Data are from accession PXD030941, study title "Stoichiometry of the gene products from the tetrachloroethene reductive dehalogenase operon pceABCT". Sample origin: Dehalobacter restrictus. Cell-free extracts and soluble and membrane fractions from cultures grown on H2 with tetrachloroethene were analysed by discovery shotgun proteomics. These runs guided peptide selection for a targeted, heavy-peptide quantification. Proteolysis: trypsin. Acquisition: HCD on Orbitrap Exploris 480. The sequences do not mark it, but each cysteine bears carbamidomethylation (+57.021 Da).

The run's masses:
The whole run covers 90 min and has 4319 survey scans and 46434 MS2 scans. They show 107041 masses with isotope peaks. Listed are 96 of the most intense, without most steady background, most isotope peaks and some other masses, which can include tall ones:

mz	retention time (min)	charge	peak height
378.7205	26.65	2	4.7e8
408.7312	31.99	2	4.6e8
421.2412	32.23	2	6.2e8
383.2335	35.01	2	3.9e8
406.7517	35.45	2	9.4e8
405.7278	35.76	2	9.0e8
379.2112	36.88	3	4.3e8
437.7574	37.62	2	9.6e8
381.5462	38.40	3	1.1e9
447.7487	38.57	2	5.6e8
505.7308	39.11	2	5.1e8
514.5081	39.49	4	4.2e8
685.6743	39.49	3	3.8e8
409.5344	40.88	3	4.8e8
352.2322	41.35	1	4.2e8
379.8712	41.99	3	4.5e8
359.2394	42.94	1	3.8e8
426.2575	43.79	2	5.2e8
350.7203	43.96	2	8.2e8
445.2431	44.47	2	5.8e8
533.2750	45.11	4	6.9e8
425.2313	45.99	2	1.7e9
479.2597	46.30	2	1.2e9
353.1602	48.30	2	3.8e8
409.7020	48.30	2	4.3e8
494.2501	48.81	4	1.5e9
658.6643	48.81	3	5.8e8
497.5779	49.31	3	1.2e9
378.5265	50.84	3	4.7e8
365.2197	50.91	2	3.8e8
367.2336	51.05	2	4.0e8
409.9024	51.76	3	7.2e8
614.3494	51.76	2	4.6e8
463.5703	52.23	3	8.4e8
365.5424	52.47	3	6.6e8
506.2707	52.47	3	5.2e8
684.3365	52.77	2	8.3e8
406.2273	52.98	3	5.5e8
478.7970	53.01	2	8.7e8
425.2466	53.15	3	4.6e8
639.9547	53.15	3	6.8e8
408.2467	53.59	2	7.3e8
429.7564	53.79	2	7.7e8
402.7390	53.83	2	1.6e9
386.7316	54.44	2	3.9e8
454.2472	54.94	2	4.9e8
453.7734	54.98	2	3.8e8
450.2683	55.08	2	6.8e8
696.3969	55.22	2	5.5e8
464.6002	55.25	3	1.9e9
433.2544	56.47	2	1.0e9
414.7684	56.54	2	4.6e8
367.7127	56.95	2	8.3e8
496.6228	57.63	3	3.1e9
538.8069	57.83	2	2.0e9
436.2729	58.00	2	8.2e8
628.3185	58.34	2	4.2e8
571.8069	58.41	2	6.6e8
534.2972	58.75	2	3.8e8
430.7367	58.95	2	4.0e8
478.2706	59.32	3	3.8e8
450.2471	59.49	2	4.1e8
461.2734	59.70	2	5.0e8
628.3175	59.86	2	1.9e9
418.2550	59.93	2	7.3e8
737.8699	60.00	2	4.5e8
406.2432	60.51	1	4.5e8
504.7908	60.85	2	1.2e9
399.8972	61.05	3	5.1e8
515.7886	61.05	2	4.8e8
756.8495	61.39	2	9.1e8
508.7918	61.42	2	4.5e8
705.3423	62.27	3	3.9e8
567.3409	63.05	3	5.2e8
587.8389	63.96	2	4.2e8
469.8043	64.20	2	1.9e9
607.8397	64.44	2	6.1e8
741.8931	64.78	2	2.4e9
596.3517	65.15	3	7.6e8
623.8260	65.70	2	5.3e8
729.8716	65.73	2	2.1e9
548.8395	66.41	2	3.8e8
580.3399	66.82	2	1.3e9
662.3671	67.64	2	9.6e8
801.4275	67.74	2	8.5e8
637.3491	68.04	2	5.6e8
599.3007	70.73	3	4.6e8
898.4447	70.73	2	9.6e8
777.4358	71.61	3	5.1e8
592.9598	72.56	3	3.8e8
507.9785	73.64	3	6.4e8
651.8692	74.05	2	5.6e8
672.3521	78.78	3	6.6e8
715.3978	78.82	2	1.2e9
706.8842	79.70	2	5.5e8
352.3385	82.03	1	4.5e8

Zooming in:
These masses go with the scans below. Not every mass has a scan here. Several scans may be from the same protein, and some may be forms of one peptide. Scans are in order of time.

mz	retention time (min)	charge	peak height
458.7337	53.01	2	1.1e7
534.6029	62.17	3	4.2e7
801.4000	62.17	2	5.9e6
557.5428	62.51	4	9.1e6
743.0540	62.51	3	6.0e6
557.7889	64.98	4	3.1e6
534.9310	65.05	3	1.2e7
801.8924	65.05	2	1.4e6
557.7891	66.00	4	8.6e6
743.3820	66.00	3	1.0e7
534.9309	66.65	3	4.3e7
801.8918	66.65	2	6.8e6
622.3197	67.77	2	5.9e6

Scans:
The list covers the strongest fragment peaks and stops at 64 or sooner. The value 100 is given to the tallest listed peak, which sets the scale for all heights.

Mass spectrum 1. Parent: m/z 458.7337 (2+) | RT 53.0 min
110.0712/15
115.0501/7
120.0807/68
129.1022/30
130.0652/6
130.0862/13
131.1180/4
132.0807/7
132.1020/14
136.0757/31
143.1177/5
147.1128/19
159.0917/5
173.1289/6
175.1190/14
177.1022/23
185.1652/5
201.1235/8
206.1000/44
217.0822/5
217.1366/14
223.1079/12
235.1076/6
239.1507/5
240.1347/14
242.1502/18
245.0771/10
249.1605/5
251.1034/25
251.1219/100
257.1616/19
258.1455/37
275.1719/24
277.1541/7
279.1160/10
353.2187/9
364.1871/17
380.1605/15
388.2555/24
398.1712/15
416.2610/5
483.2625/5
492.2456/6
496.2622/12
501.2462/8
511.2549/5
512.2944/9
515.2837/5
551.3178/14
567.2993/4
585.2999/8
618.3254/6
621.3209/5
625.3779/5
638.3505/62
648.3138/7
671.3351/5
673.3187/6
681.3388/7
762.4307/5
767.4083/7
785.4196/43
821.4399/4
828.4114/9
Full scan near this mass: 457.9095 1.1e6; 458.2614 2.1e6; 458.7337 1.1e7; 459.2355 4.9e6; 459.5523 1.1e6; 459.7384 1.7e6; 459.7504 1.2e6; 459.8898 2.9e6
Peptide candidates:
1. MFSYLQK - almost certain, 99%
What each peak is: 120.0807: F immonium; 129.1022: y1-H2O; 130.0862: y1-NH3; 136.0757: Y immonium; 147.1128: y1; 223.1079: int(SY-CO); 235.1076: int(FS); 242.1502: int(LQ); 249.1605: int(YL-CO); 251.1034: int(SY); 251.1219: a2; 257.1616: y2-H2O; 258.1455: y2-NH3; 275.1719: y2; 277.1541: int(YL); 279.1160: b2; 364.1871: int(SYL); 380.1605: int(FSY-H2O); 388.2555: y3; 398.1712: int(FSY); 492.2456: int(SYLQ); 511.2549: int(FSYL); 551.3178: y4; 621.3209: y5-NH3; 638.3505: y5; 767.4083: y6-H2O; 785.4196: y6

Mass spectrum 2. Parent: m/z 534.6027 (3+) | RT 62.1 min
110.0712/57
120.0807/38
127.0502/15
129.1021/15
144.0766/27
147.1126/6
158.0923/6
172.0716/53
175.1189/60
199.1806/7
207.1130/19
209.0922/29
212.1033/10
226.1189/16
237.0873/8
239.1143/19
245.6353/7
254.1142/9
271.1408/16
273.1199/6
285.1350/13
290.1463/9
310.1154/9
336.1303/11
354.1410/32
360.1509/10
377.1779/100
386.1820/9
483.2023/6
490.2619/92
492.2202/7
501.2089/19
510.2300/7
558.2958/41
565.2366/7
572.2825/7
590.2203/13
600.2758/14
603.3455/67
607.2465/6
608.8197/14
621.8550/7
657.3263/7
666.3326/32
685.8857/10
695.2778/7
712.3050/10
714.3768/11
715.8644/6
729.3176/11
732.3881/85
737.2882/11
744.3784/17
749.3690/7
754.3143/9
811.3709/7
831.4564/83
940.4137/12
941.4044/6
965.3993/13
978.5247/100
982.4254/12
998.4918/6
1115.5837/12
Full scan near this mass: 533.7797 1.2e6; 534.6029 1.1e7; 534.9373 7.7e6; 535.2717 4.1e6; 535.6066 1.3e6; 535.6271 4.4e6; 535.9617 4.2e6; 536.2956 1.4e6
Peptide candidates:
1. NGVDTHFVELLSDR - almost certain, 99%
What each peak is: 110.0712: H immonium; 120.0807: F immonium; 144.0766: a2; 158.0923: y1-NH3; 172.0716: b2; 175.1189: y1; 239.1143: int(TH); 245.6353: y4(2+); 254.1142: b3-NH3; 271.1408: b3; 273.1199: y2-NH3; 285.1350: int(HF); 290.1463: y2; 336.1303: int(DTH-H2O); 354.1410: int(DTH); 360.1509: y3-NH3; 377.1779: y3; 386.1820: int(THF); 490.2619: y4; 501.2089: int(DTHF); 558.2958: y9(2+); 603.3455: y5; 607.2465: b6-NH3; 608.8197: y10(2+); 657.3263: y11-H2O(2+); 666.3326: y11(2+); 714.3768: y6-H2O; 715.8644: y12(2+); 732.3881: y6; 744.3784: y13(2+); 754.3143: b7-NH3; 831.4564: y7; 978.5247: y8; 982.4254: b9-NH3; 1115.5837: y9

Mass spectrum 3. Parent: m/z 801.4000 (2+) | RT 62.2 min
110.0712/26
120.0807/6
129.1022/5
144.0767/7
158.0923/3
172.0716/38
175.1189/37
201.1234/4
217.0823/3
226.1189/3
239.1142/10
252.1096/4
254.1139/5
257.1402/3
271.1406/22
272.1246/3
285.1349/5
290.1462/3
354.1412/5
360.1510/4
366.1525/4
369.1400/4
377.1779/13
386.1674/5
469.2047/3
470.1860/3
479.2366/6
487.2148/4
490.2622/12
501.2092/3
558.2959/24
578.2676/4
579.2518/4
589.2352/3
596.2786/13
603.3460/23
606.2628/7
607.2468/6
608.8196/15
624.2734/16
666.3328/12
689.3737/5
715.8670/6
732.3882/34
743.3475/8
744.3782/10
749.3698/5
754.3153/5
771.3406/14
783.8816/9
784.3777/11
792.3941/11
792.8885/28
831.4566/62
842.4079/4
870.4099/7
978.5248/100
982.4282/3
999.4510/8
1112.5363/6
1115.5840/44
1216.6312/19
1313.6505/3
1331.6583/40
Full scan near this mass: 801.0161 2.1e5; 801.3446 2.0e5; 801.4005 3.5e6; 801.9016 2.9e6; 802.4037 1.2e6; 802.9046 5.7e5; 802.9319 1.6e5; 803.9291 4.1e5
Same neutral mass as scan 2, at another charge and at about the same time. Recurring here: that scan's y7, y8, y9, y9(2+), y10(2+), y11(2+), y12(2+) and y13(2+).
Peptide candidates:
1. NGVDTHFVELLSDR - almost certain, 99%
What each peak is: 110.0712: H immonium; 120.0807: F immonium; 144.0767: a2; 158.0923: y1-NH3; 172.0716: b2; 175.1189: y1; 201.1234: int(LS); 217.0823: int(DT); 239.1142: int(TH); 254.1139: b3-NH3; 257.1402: int(HF-CO); 271.1406: b3; 272.1246: int(GVD); 285.1349: int(HF); 290.1462: y2; 354.1412: int(DTH); 360.1510: y3-NH3; 369.1400: b4-NH3; 377.1779: y3; 386.1674: b4; 469.2047: b5-H2O; 470.1860: b5-NH3; 487.2148: b5; 490.2622: y4; 501.2092: int(DTHF); 558.2959: y9(2+); 596.2786: a6; 603.3460: y5; 606.2628: b6-H2O; 607.2468: b6-NH3; 608.8196: y10(2+); 624.2734: b6; 666.3328: y11(2+); 715.8670: y12(2+); 732.3882: y6; 743.3475: a7; 744.3782: y13(2+); 754.3153: b7-NH3; 771.3406: b7; 792.3941: p-H2O(2+); 792.8885: p-NH3(2+); 831.4566: y7; 870.4099: b8; 978.5248: y8; 982.4282: b9-NH3; 999.4510: b9; 1112.5363: b10; 1115.5840: y9; 1216.6312: y10; 1313.6505: y11-H2O; 1331.6583: y11

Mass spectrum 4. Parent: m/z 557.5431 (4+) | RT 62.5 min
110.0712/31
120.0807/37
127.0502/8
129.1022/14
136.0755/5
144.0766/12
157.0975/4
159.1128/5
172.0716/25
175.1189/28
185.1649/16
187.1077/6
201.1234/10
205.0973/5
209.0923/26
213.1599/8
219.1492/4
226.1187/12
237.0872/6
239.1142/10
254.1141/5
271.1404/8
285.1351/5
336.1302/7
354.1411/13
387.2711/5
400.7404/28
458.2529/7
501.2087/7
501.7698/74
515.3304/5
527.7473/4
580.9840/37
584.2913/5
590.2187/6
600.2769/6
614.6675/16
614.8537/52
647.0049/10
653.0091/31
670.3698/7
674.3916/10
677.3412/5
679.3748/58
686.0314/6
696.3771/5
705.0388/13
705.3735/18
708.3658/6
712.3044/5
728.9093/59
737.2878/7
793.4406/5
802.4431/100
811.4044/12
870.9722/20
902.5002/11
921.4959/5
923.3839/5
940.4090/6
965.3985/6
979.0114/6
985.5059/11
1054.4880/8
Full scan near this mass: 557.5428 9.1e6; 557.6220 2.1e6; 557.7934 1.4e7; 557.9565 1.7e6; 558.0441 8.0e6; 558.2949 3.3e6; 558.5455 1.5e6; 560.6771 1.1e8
Relative to scan 2, the neutral mass is about 625.36 Da heavier. The peaks in common include scan 2's b2, b3 and y1. Moved by the same mass, divided by the ion's charge: that scan's y9(2+) to 870.9722 (y14(2+) here), y10(2+) to 921.4959 (y15(2+) here), y11(2+) to 979.0114 (y16(2+) here).
Peptide candidates:
1. NGVDTHFVELLSDREQIVR - almost certain, 99%
What each peak is: 110.0712: H immonium; 120.0807: F immonium; 129.1022: int(GV-CO); 144.0766: a2; 157.0975: int(GV); 172.0716: b2; 175.1189: y1; 185.1649: int(IV-CO); 201.1234: int(LS); 213.1599: int(IV); 239.1142: int(TH); 254.1141: b3-NH3; 271.1404: b3; 285.1351: int(HF); 336.1302: int(DTH-H2O); 354.1411: int(DTH); 387.2711: y3; 400.7404: y6(2+); 458.2529: y7(2+); 501.2087: int(DTHF); 501.7698: y8(2+); 515.3304: y4; 580.9840: y14(3+); 614.6675: y15(3+); 614.8537: y10(2+); 653.0091: y16(3+); 670.3698: y11-H2O(2+); 679.3748: y11(2+); 686.0314: y17(3+); 705.0388: y18(3+); 705.3735: y18(3+) M+1; 728.9093: y12(2+); 793.4406: y13-H2O(2+); 802.4431: y13(2+); 870.9722: y14(2+); 921.4959: y15(2+); 979.0114: y16(2+); 985.5059: y8-NH3

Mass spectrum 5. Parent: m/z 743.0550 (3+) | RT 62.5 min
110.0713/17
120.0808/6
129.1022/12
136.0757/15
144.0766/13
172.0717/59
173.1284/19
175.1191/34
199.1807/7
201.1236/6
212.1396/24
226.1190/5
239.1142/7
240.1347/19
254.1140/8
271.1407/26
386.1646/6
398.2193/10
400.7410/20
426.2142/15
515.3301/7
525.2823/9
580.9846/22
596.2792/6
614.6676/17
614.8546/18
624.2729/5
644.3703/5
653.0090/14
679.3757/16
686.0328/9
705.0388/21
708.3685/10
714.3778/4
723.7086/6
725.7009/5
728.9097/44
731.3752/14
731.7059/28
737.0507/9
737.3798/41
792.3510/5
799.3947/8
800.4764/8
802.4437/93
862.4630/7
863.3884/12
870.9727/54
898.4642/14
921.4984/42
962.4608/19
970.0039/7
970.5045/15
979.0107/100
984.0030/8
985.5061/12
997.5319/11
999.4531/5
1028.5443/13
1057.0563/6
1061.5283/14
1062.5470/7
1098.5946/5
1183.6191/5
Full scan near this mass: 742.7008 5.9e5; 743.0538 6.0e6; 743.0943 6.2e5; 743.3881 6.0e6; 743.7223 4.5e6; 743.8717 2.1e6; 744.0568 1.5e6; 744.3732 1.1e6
Same neutral mass as scan 4, in a different charge state and at about the same time. Recurring here: scan 4's y12(2+), y13(2+), y14(2+), y15(2+), y16(2+), y16(3+), y17(3+) and y18(3+).
Peptide candidates:
1. NGVDTHFVELLSDREQIVR - almost certain, 99%
What each peak is: 110.0713: H immonium; 120.0808: F immonium; 144.0766: a2; 172.0717: b2; 173.1284: int(LS-CO); 175.1191: y1; 201.1236: int(LS); 239.1142: int(TH); 254.1140: b3-NH3; 271.1407: b3; 386.1646: b4; 400.7410: y6(2+); 515.3301: y4; 596.2792: a6; 614.8546: y10(2+); 624.2729: b6; 644.3703: y5; 653.0090: y16(3+); 679.3757: y11(2+); 686.0328: y17(3+); 705.0388: y18(3+); 728.9097: y12(2+); 737.0507: p-H2O(3+); 737.3798: p-NH3(3+); 800.4764: y6; 802.4437: y13(2+); 862.4630: y14-NH3(2+); 870.9727: y14(2+); 921.4984: y15(2+); 970.0039: y16-H2O(2+); 970.5045: y16-NH3(2+); 979.0107: y16(2+); 985.5061: y8-NH3; 999.4531: b9; 1028.5443: y17(2+); 1057.0563: y18(2+); 1098.5946: y9-NH3

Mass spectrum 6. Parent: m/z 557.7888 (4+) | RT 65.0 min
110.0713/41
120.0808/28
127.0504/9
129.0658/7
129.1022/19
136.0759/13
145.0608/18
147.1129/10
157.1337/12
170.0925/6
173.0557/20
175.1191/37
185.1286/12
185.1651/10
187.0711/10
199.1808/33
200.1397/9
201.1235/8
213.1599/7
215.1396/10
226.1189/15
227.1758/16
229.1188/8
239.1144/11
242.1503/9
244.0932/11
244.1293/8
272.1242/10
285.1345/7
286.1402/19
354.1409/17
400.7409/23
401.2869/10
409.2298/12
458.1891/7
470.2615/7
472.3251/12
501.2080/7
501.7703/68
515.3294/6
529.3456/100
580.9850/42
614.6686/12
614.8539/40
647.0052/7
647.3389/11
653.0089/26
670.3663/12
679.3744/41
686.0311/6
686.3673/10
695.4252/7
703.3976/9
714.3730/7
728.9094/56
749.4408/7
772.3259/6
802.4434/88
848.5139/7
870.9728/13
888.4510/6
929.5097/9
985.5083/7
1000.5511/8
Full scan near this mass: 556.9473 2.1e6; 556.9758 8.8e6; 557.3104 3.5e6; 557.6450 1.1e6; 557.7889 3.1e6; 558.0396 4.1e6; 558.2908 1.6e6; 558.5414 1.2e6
Relative to scan 4, the neutral mass is about 0.98 Da heavier. The peaks in common include that scan's y11(2+), y12(2+), y13(2+), y14(2+), y14(3+), y15(3+), y16(3+) and y17(3+). Shifted by that mass: scan 4's b2 to 173.0557, b3 to 272.1242.
Peptide candidates:
1. N[Deamidated]GVDTHFVELLSDREQIVR - highly likely, 95%
What each peak is: 110.0713: H immonium; 120.0808: F immonium; 145.0608: a2; 173.0557: b2; 175.1191: y1; 185.1651: int(IV-CO); 199.1808: int(LL-CO); 201.1235: int(LS); 213.1599: int(IV); 227.1758: int(LL); 229.1188: int(VE); 239.1144: int(TH); 242.1503: int(QI); 244.1293: a3; 272.1242: b3; 285.1345: int(HF); 354.1409: int(DTH); 400.7409: y6(2+); 470.2615: int(EQIV); 501.2080: int(DTHF); 501.7703: y8(2+); 515.3294: y4; 580.9850: y14(3+); 614.6686: y15(3+); 614.8539: y10(2+); 653.0089: y16(3+); 670.3663: y11-H2O(2+); 679.3744: y11(2+); 686.0311: y17(3+); 686.3673: y17(3+) M+1; 728.9094: y12(2+); 772.3259: b7; 802.4434: y13(2+); 870.9728: y14(2+); 985.5083: y8-NH3

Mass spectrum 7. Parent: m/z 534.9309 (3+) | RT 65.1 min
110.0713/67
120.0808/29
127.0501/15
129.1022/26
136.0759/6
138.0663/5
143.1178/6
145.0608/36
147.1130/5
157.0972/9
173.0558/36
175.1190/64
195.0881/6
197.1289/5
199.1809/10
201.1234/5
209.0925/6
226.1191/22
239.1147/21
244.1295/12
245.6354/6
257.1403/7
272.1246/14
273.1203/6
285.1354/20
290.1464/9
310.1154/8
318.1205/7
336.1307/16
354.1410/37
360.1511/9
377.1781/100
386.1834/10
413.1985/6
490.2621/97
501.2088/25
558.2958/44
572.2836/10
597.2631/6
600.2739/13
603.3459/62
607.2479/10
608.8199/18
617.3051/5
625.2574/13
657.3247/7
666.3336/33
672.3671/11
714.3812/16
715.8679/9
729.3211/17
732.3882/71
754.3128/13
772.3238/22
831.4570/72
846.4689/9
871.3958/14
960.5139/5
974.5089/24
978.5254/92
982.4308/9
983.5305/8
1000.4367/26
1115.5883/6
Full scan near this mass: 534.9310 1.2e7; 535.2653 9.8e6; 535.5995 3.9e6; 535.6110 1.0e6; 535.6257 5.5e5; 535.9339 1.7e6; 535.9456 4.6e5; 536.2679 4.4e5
Against scan 2, the neutral mass is about 0.98 Da heavier. The peaks in common include that scan's y6, y7, y8, y9, y9(2+), y10(2+), y11(2+) and y12(2+). Moved by the same mass: scan 2's b2 to 173.0558, b3 to 272.1246.
Peptide candidates:
1. N[Deamidated]GVDTHFVELLSDR - almost certain, 98%
What each peak is: 110.0713: H immonium; 120.0808: F immonium; 129.1022: int(GV-CO); 145.0608: a2; 157.0972: int(GV); 173.0558: b2; 175.1190: y1; 201.1234: int(LS); 239.1147: int(TH); 244.1295: a3; 245.6354: y4(2+); 257.1403: int(HF-CO); 272.1246: b3; 273.1203: y2-NH3; 285.1354: int(HF); 290.1464: y2; 336.1307: int(DTH-H2O); 354.1410: int(DTH); 360.1511: y3-NH3; 377.1781: y3; 386.1834: int(THF); 490.2621: y4; 501.2088: int(DTHF); 558.2958: y9(2+); 597.2631: a6; 603.3459: y5; 607.2479: b6-H2O; 608.8199: y10(2+); 625.2574: b6; 657.3247: b12(2+); 666.3336: y11(2+); 714.3812: y6-H2O; 715.8679: y12(2+); 732.3882: y6; 754.3128: b7-H2O; 772.3238: b7; 831.4570: y7; 871.3958: b8; 960.5139: y8-H2O; 978.5254: y8; 982.4308: b9-H2O; 1000.4367: b9; 1115.5883: y9

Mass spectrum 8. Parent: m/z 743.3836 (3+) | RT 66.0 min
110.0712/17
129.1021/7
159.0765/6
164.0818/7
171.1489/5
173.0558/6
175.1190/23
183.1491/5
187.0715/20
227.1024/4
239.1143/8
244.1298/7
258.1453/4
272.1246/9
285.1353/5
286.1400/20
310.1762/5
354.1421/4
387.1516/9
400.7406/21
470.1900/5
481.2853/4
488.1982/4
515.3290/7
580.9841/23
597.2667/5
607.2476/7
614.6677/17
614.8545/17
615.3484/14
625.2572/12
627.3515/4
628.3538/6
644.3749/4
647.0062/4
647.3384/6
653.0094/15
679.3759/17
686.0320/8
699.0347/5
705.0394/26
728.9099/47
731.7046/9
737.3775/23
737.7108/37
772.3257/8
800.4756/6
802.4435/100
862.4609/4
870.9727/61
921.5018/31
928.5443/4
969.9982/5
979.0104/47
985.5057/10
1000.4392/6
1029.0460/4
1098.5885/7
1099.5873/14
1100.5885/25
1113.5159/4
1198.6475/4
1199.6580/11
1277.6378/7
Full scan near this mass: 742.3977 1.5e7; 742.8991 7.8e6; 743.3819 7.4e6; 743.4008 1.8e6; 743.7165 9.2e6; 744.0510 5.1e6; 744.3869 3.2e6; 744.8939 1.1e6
Same neutral mass as scan 6, in a different charge state. The peaks in common include scan 6's y6(2+), y10(2+), y11(2+), y12(2+), y13(2+), y14(2+), y16(3+) and y17(3+).
Peptide candidates:
1. N[Deamidated]GVDTHFVELLSDREQIVR - almost certain, 99%
What each peak is: 110.0712: H immonium; 173.0558: b2; 175.1190: y1; 239.1143: int(TH); 244.1298: a3; 272.1246: b3; 285.1353: int(HF); 354.1421: int(DTH); 387.1516: b4; 400.7406: y6(2+); 470.1900: b5-H2O; 488.1982: b5; 515.3290: y4; 597.2667: a6; 607.2476: b6-H2O; 614.8545: y10(2+); 625.2572: b6; 627.3515: y5-NH3; 644.3749: y5; 653.0094: y16(3+); 679.3759: y11(2+); 686.0320: y17(3+); 705.0394: y18(3+); 728.9099: y12(2+); 737.3775: p-H2O(3+); 737.7108: p-NH3(3+); 772.3257: b7; 800.4756: y6; 802.4435: y13(2+); 862.4609: y14-NH3(2+); 870.9727: y14(2+); 921.5018: y15(2+); 969.9982: y16-H2O(2+); 979.0104: y16(2+); 985.5057: y8-NH3; 1000.4392: b9; 1098.5885: y9-NH3; 1113.5159: b10

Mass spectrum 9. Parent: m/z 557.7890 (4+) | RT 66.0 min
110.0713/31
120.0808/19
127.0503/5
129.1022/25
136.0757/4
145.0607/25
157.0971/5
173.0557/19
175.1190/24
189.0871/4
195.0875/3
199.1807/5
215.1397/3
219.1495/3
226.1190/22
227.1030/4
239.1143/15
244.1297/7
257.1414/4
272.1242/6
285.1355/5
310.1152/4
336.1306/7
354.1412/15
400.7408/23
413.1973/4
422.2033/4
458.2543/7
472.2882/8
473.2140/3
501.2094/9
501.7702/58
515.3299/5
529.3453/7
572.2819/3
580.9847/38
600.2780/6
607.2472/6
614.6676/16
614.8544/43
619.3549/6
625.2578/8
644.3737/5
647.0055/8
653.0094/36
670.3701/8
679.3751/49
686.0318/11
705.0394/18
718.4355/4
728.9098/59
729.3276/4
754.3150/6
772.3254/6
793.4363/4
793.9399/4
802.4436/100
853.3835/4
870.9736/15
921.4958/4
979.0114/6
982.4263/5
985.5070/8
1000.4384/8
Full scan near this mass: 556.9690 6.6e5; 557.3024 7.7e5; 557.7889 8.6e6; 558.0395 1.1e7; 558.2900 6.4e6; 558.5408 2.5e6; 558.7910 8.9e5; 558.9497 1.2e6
Same precursor as scan 6. The peaks in common include scan 6's y11(2+), y12(2+), y13(2+), y14(2+), y14(3+), y15(3+), y16(3+) and y17(3+).
Peptide candidates:
1. N[Deamidated]GVDTHFVELLSDREQIVR - almost certain, 99%
What each peak is: 110.0713: H immonium; 120.0808: F immonium; 129.1022: int(GV-CO); 145.0607: a2; 157.0971: int(GV); 173.0557: b2; 175.1190: y1; 239.1143: int(TH); 244.1297: a3; 257.1414: int(HF-CO); 272.1242: b3; 285.1355: int(HF); 336.1306: int(DTH-H2O); 354.1412: int(DTH); 400.7408: y6(2+); 458.2543: y7(2+); 501.2094: int(DTHF); 501.7702: y8(2+); 515.3299: y4; 580.9847: y14(3+); 607.2472: b6-H2O; 614.6676: y15(3+); 614.8544: y10(2+); 625.2578: b6; 644.3737: y5; 653.0094: y16(3+); 670.3701: y11-H2O(2+); 679.3751: y11(2+); 686.0318: y17(3+); 705.0394: y18(3+); 728.9098: y12(2+); 754.3150: b7-H2O; 772.3254: b7; 793.4363: y13-H2O(2+); 793.9399: y13-H2O(2+) M+1; 802.4436: y13(2+); 853.3835: b8-H2O; 870.9736: y14(2+); 921.4958: y15(2+); 979.0114: y16(2+); 982.4263: b9-H2O; 985.5070: y8-NH3; 1000.4384: b9

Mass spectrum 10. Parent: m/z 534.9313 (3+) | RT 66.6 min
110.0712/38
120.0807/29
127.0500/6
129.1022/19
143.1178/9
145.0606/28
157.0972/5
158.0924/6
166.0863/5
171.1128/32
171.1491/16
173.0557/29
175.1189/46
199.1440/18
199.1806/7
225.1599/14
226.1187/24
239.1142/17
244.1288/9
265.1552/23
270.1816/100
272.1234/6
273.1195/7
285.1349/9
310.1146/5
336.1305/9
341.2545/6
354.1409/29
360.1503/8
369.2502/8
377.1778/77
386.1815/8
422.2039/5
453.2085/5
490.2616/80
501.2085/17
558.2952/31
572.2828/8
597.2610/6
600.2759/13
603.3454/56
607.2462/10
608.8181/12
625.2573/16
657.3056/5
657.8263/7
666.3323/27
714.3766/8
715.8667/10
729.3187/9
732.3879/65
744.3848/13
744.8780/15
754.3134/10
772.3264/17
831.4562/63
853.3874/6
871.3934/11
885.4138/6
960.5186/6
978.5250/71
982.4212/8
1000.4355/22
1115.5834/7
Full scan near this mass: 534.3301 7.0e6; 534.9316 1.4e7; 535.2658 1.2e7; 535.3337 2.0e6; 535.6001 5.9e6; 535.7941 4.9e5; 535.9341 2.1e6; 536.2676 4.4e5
Same precursor as scan 7, but 2 min later. The peaks in common include scan 7's y6, y7, y8, y9, y9(2+), y10(2+), y11(2+) and y12(2+).
Peptide candidates:
1. N[Deamidated]GVDTHFVELLSDR - almost certain, 98%
What each peak is: 110.0712: H immonium; 120.0807: F immonium; 129.1022: int(GV-CO); 145.0606: a2; 157.0972: int(GV); 158.0924: y1-NH3; 173.0557: b2; 175.1189: y1; 239.1142: int(TH); 244.1288: a3; 272.1234: b3; 273.1195: y2-NH3; 285.1349: int(HF); 336.1305: int(DTH-H2O); 354.1409: int(DTH); 360.1503: y3-NH3; 377.1778: y3; 386.1815: int(THF); 453.2085: int(VDTH); 490.2616: y4; 501.2085: int(DTHF); 558.2952: y9(2+); 597.2610: a6; 603.3454: y5; 607.2462: b6-H2O; 608.8181: y10(2+); 625.2573: b6; 666.3323: y11(2+); 714.3766: y6-H2O; 715.8667: y12(2+); 732.3879: y6; 744.3848: y13(2+); 754.3134: b7-H2O; 772.3264: b7; 831.4562: y7; 853.3874: b8-H2O; 871.3934: b8; 960.5186: y8-H2O; 978.5250: y8; 982.4212: b9-H2O; 1000.4355: b9; 1115.5834: y9

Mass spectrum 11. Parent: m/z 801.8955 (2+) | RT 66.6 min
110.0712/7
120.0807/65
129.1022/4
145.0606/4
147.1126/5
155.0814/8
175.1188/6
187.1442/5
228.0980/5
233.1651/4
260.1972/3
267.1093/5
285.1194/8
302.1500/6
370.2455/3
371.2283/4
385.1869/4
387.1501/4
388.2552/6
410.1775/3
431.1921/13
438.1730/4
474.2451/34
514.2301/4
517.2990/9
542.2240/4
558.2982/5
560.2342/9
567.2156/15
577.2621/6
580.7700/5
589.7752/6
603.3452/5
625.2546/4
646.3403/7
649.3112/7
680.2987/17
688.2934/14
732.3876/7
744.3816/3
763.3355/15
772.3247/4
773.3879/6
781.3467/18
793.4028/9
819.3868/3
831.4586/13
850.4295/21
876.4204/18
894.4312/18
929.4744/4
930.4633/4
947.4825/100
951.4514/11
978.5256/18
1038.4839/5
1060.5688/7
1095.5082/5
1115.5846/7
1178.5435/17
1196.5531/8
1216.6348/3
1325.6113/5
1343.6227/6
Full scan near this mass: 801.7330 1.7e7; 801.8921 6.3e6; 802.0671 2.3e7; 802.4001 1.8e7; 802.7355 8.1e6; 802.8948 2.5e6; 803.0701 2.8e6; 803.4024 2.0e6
The same neutral mass as scan 10, in a different charge state and at about the same time. The peaks in common include scan 10's y1, y5, y6, y7, y8, y9, y9(2+) and y13(2+).
Peptide candidates:
1. N[Deamidated]GVDTHFVELLSDR - almost certain, 98%
What each peak is: 110.0712: H immonium; 120.0807: F immonium; 145.0606: a2; 175.1188: y1; 387.1501: b4; 558.2982: y9(2+); 603.3452: y5; 625.2546: b6; 732.3876: y6; 744.3816: y13(2+); 772.3247: b7; 831.4586: y7; 978.5256: y8; 1095.5082: b10-H2O; 1115.5846: y9; 1216.6348: y10

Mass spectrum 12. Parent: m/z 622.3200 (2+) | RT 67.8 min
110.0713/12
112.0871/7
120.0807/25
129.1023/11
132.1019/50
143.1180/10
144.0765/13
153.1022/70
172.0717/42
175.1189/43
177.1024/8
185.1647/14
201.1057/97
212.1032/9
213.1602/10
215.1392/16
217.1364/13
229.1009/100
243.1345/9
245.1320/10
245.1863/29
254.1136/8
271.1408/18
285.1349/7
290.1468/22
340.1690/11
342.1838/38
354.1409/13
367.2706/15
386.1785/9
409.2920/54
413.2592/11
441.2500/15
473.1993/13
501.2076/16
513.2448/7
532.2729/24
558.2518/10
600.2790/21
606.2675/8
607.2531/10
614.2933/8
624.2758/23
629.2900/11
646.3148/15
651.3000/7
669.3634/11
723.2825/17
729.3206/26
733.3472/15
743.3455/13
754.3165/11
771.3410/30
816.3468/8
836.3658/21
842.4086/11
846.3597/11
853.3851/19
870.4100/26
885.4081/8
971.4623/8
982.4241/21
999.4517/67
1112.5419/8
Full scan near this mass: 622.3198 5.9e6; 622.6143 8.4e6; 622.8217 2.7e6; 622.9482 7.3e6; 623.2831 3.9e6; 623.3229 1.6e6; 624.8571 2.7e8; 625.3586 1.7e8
Relative to scan 3, the neutral mass is about 358.16 Da lighter. Shared peaks include scan 3's b2, b3, b6, b7, b8, b9 and b10. Moved by the same mass: scan 3's y4 to 132.1019 (y1 here), y5 to 245.1863 (y2 here).
Peptide candidates:
1. NGVDTHFVELL - almost certain, 99%
What each peak is: 110.0713: H immonium; 120.0807: F immonium; 132.1019: y1; 144.0765: a2; 172.0717: b2; 245.1863: y2; 254.1136: b3-NH3; 271.1408: b3; 354.1409: int(DTH); 386.1785: b7(2+); 501.2076: int(DTHF); 513.2448: int(HFVE); 606.2675: b6-H2O; 607.2531: b6-NH3; 624.2758: b6; 743.3455: a7; 754.3165: b7-NH3; 771.3410: b7; 853.3851: b8-NH3; 870.4100: b8; 971.4623: a9; 982.4241: b9-NH3; 999.4517: b9; 1112.5419: b10

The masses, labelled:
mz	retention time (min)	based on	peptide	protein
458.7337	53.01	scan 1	MFSYLQK	purC
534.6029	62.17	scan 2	NGVDTHFVELLSDR	purC
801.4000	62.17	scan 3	NGVDTHFVELLSDR	purC
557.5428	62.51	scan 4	NGVDTHFVELLSDREQIVR	purC
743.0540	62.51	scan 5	NGVDTHFVELLSDREQIVR	purC
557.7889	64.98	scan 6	N[Deamidated]GVDTHFVELLSDREQIVR	purC
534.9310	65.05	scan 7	N[Deamidated]GVDTHFVELLSDR	purC
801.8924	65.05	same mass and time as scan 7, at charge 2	N[Deamidated]GVDTHFVELLSDR	purC
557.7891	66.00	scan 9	N[Deamidated]GVDTHFVELLSDREQIVR	purC
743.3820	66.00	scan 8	N[Deamidated]GVDTHFVELLSDREQIVR	purC
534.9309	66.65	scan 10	N[Deamidated]GVDTHFVELLSDR	purC
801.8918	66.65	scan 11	N[Deamidated]GVDTHFVELLSDR	purC
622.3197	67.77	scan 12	NGVDTHFVELL	purC

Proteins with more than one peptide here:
- Scans 1, 2, 3, 4, 5, 6, 7, 8, 9, 10, 11 and 12: 4 peptides of Phosphoribosylaminoimidazole-succinocarboxamide synthase (purC, A0A857DIU4). These scans cover residues 57-82 of its 239 residues.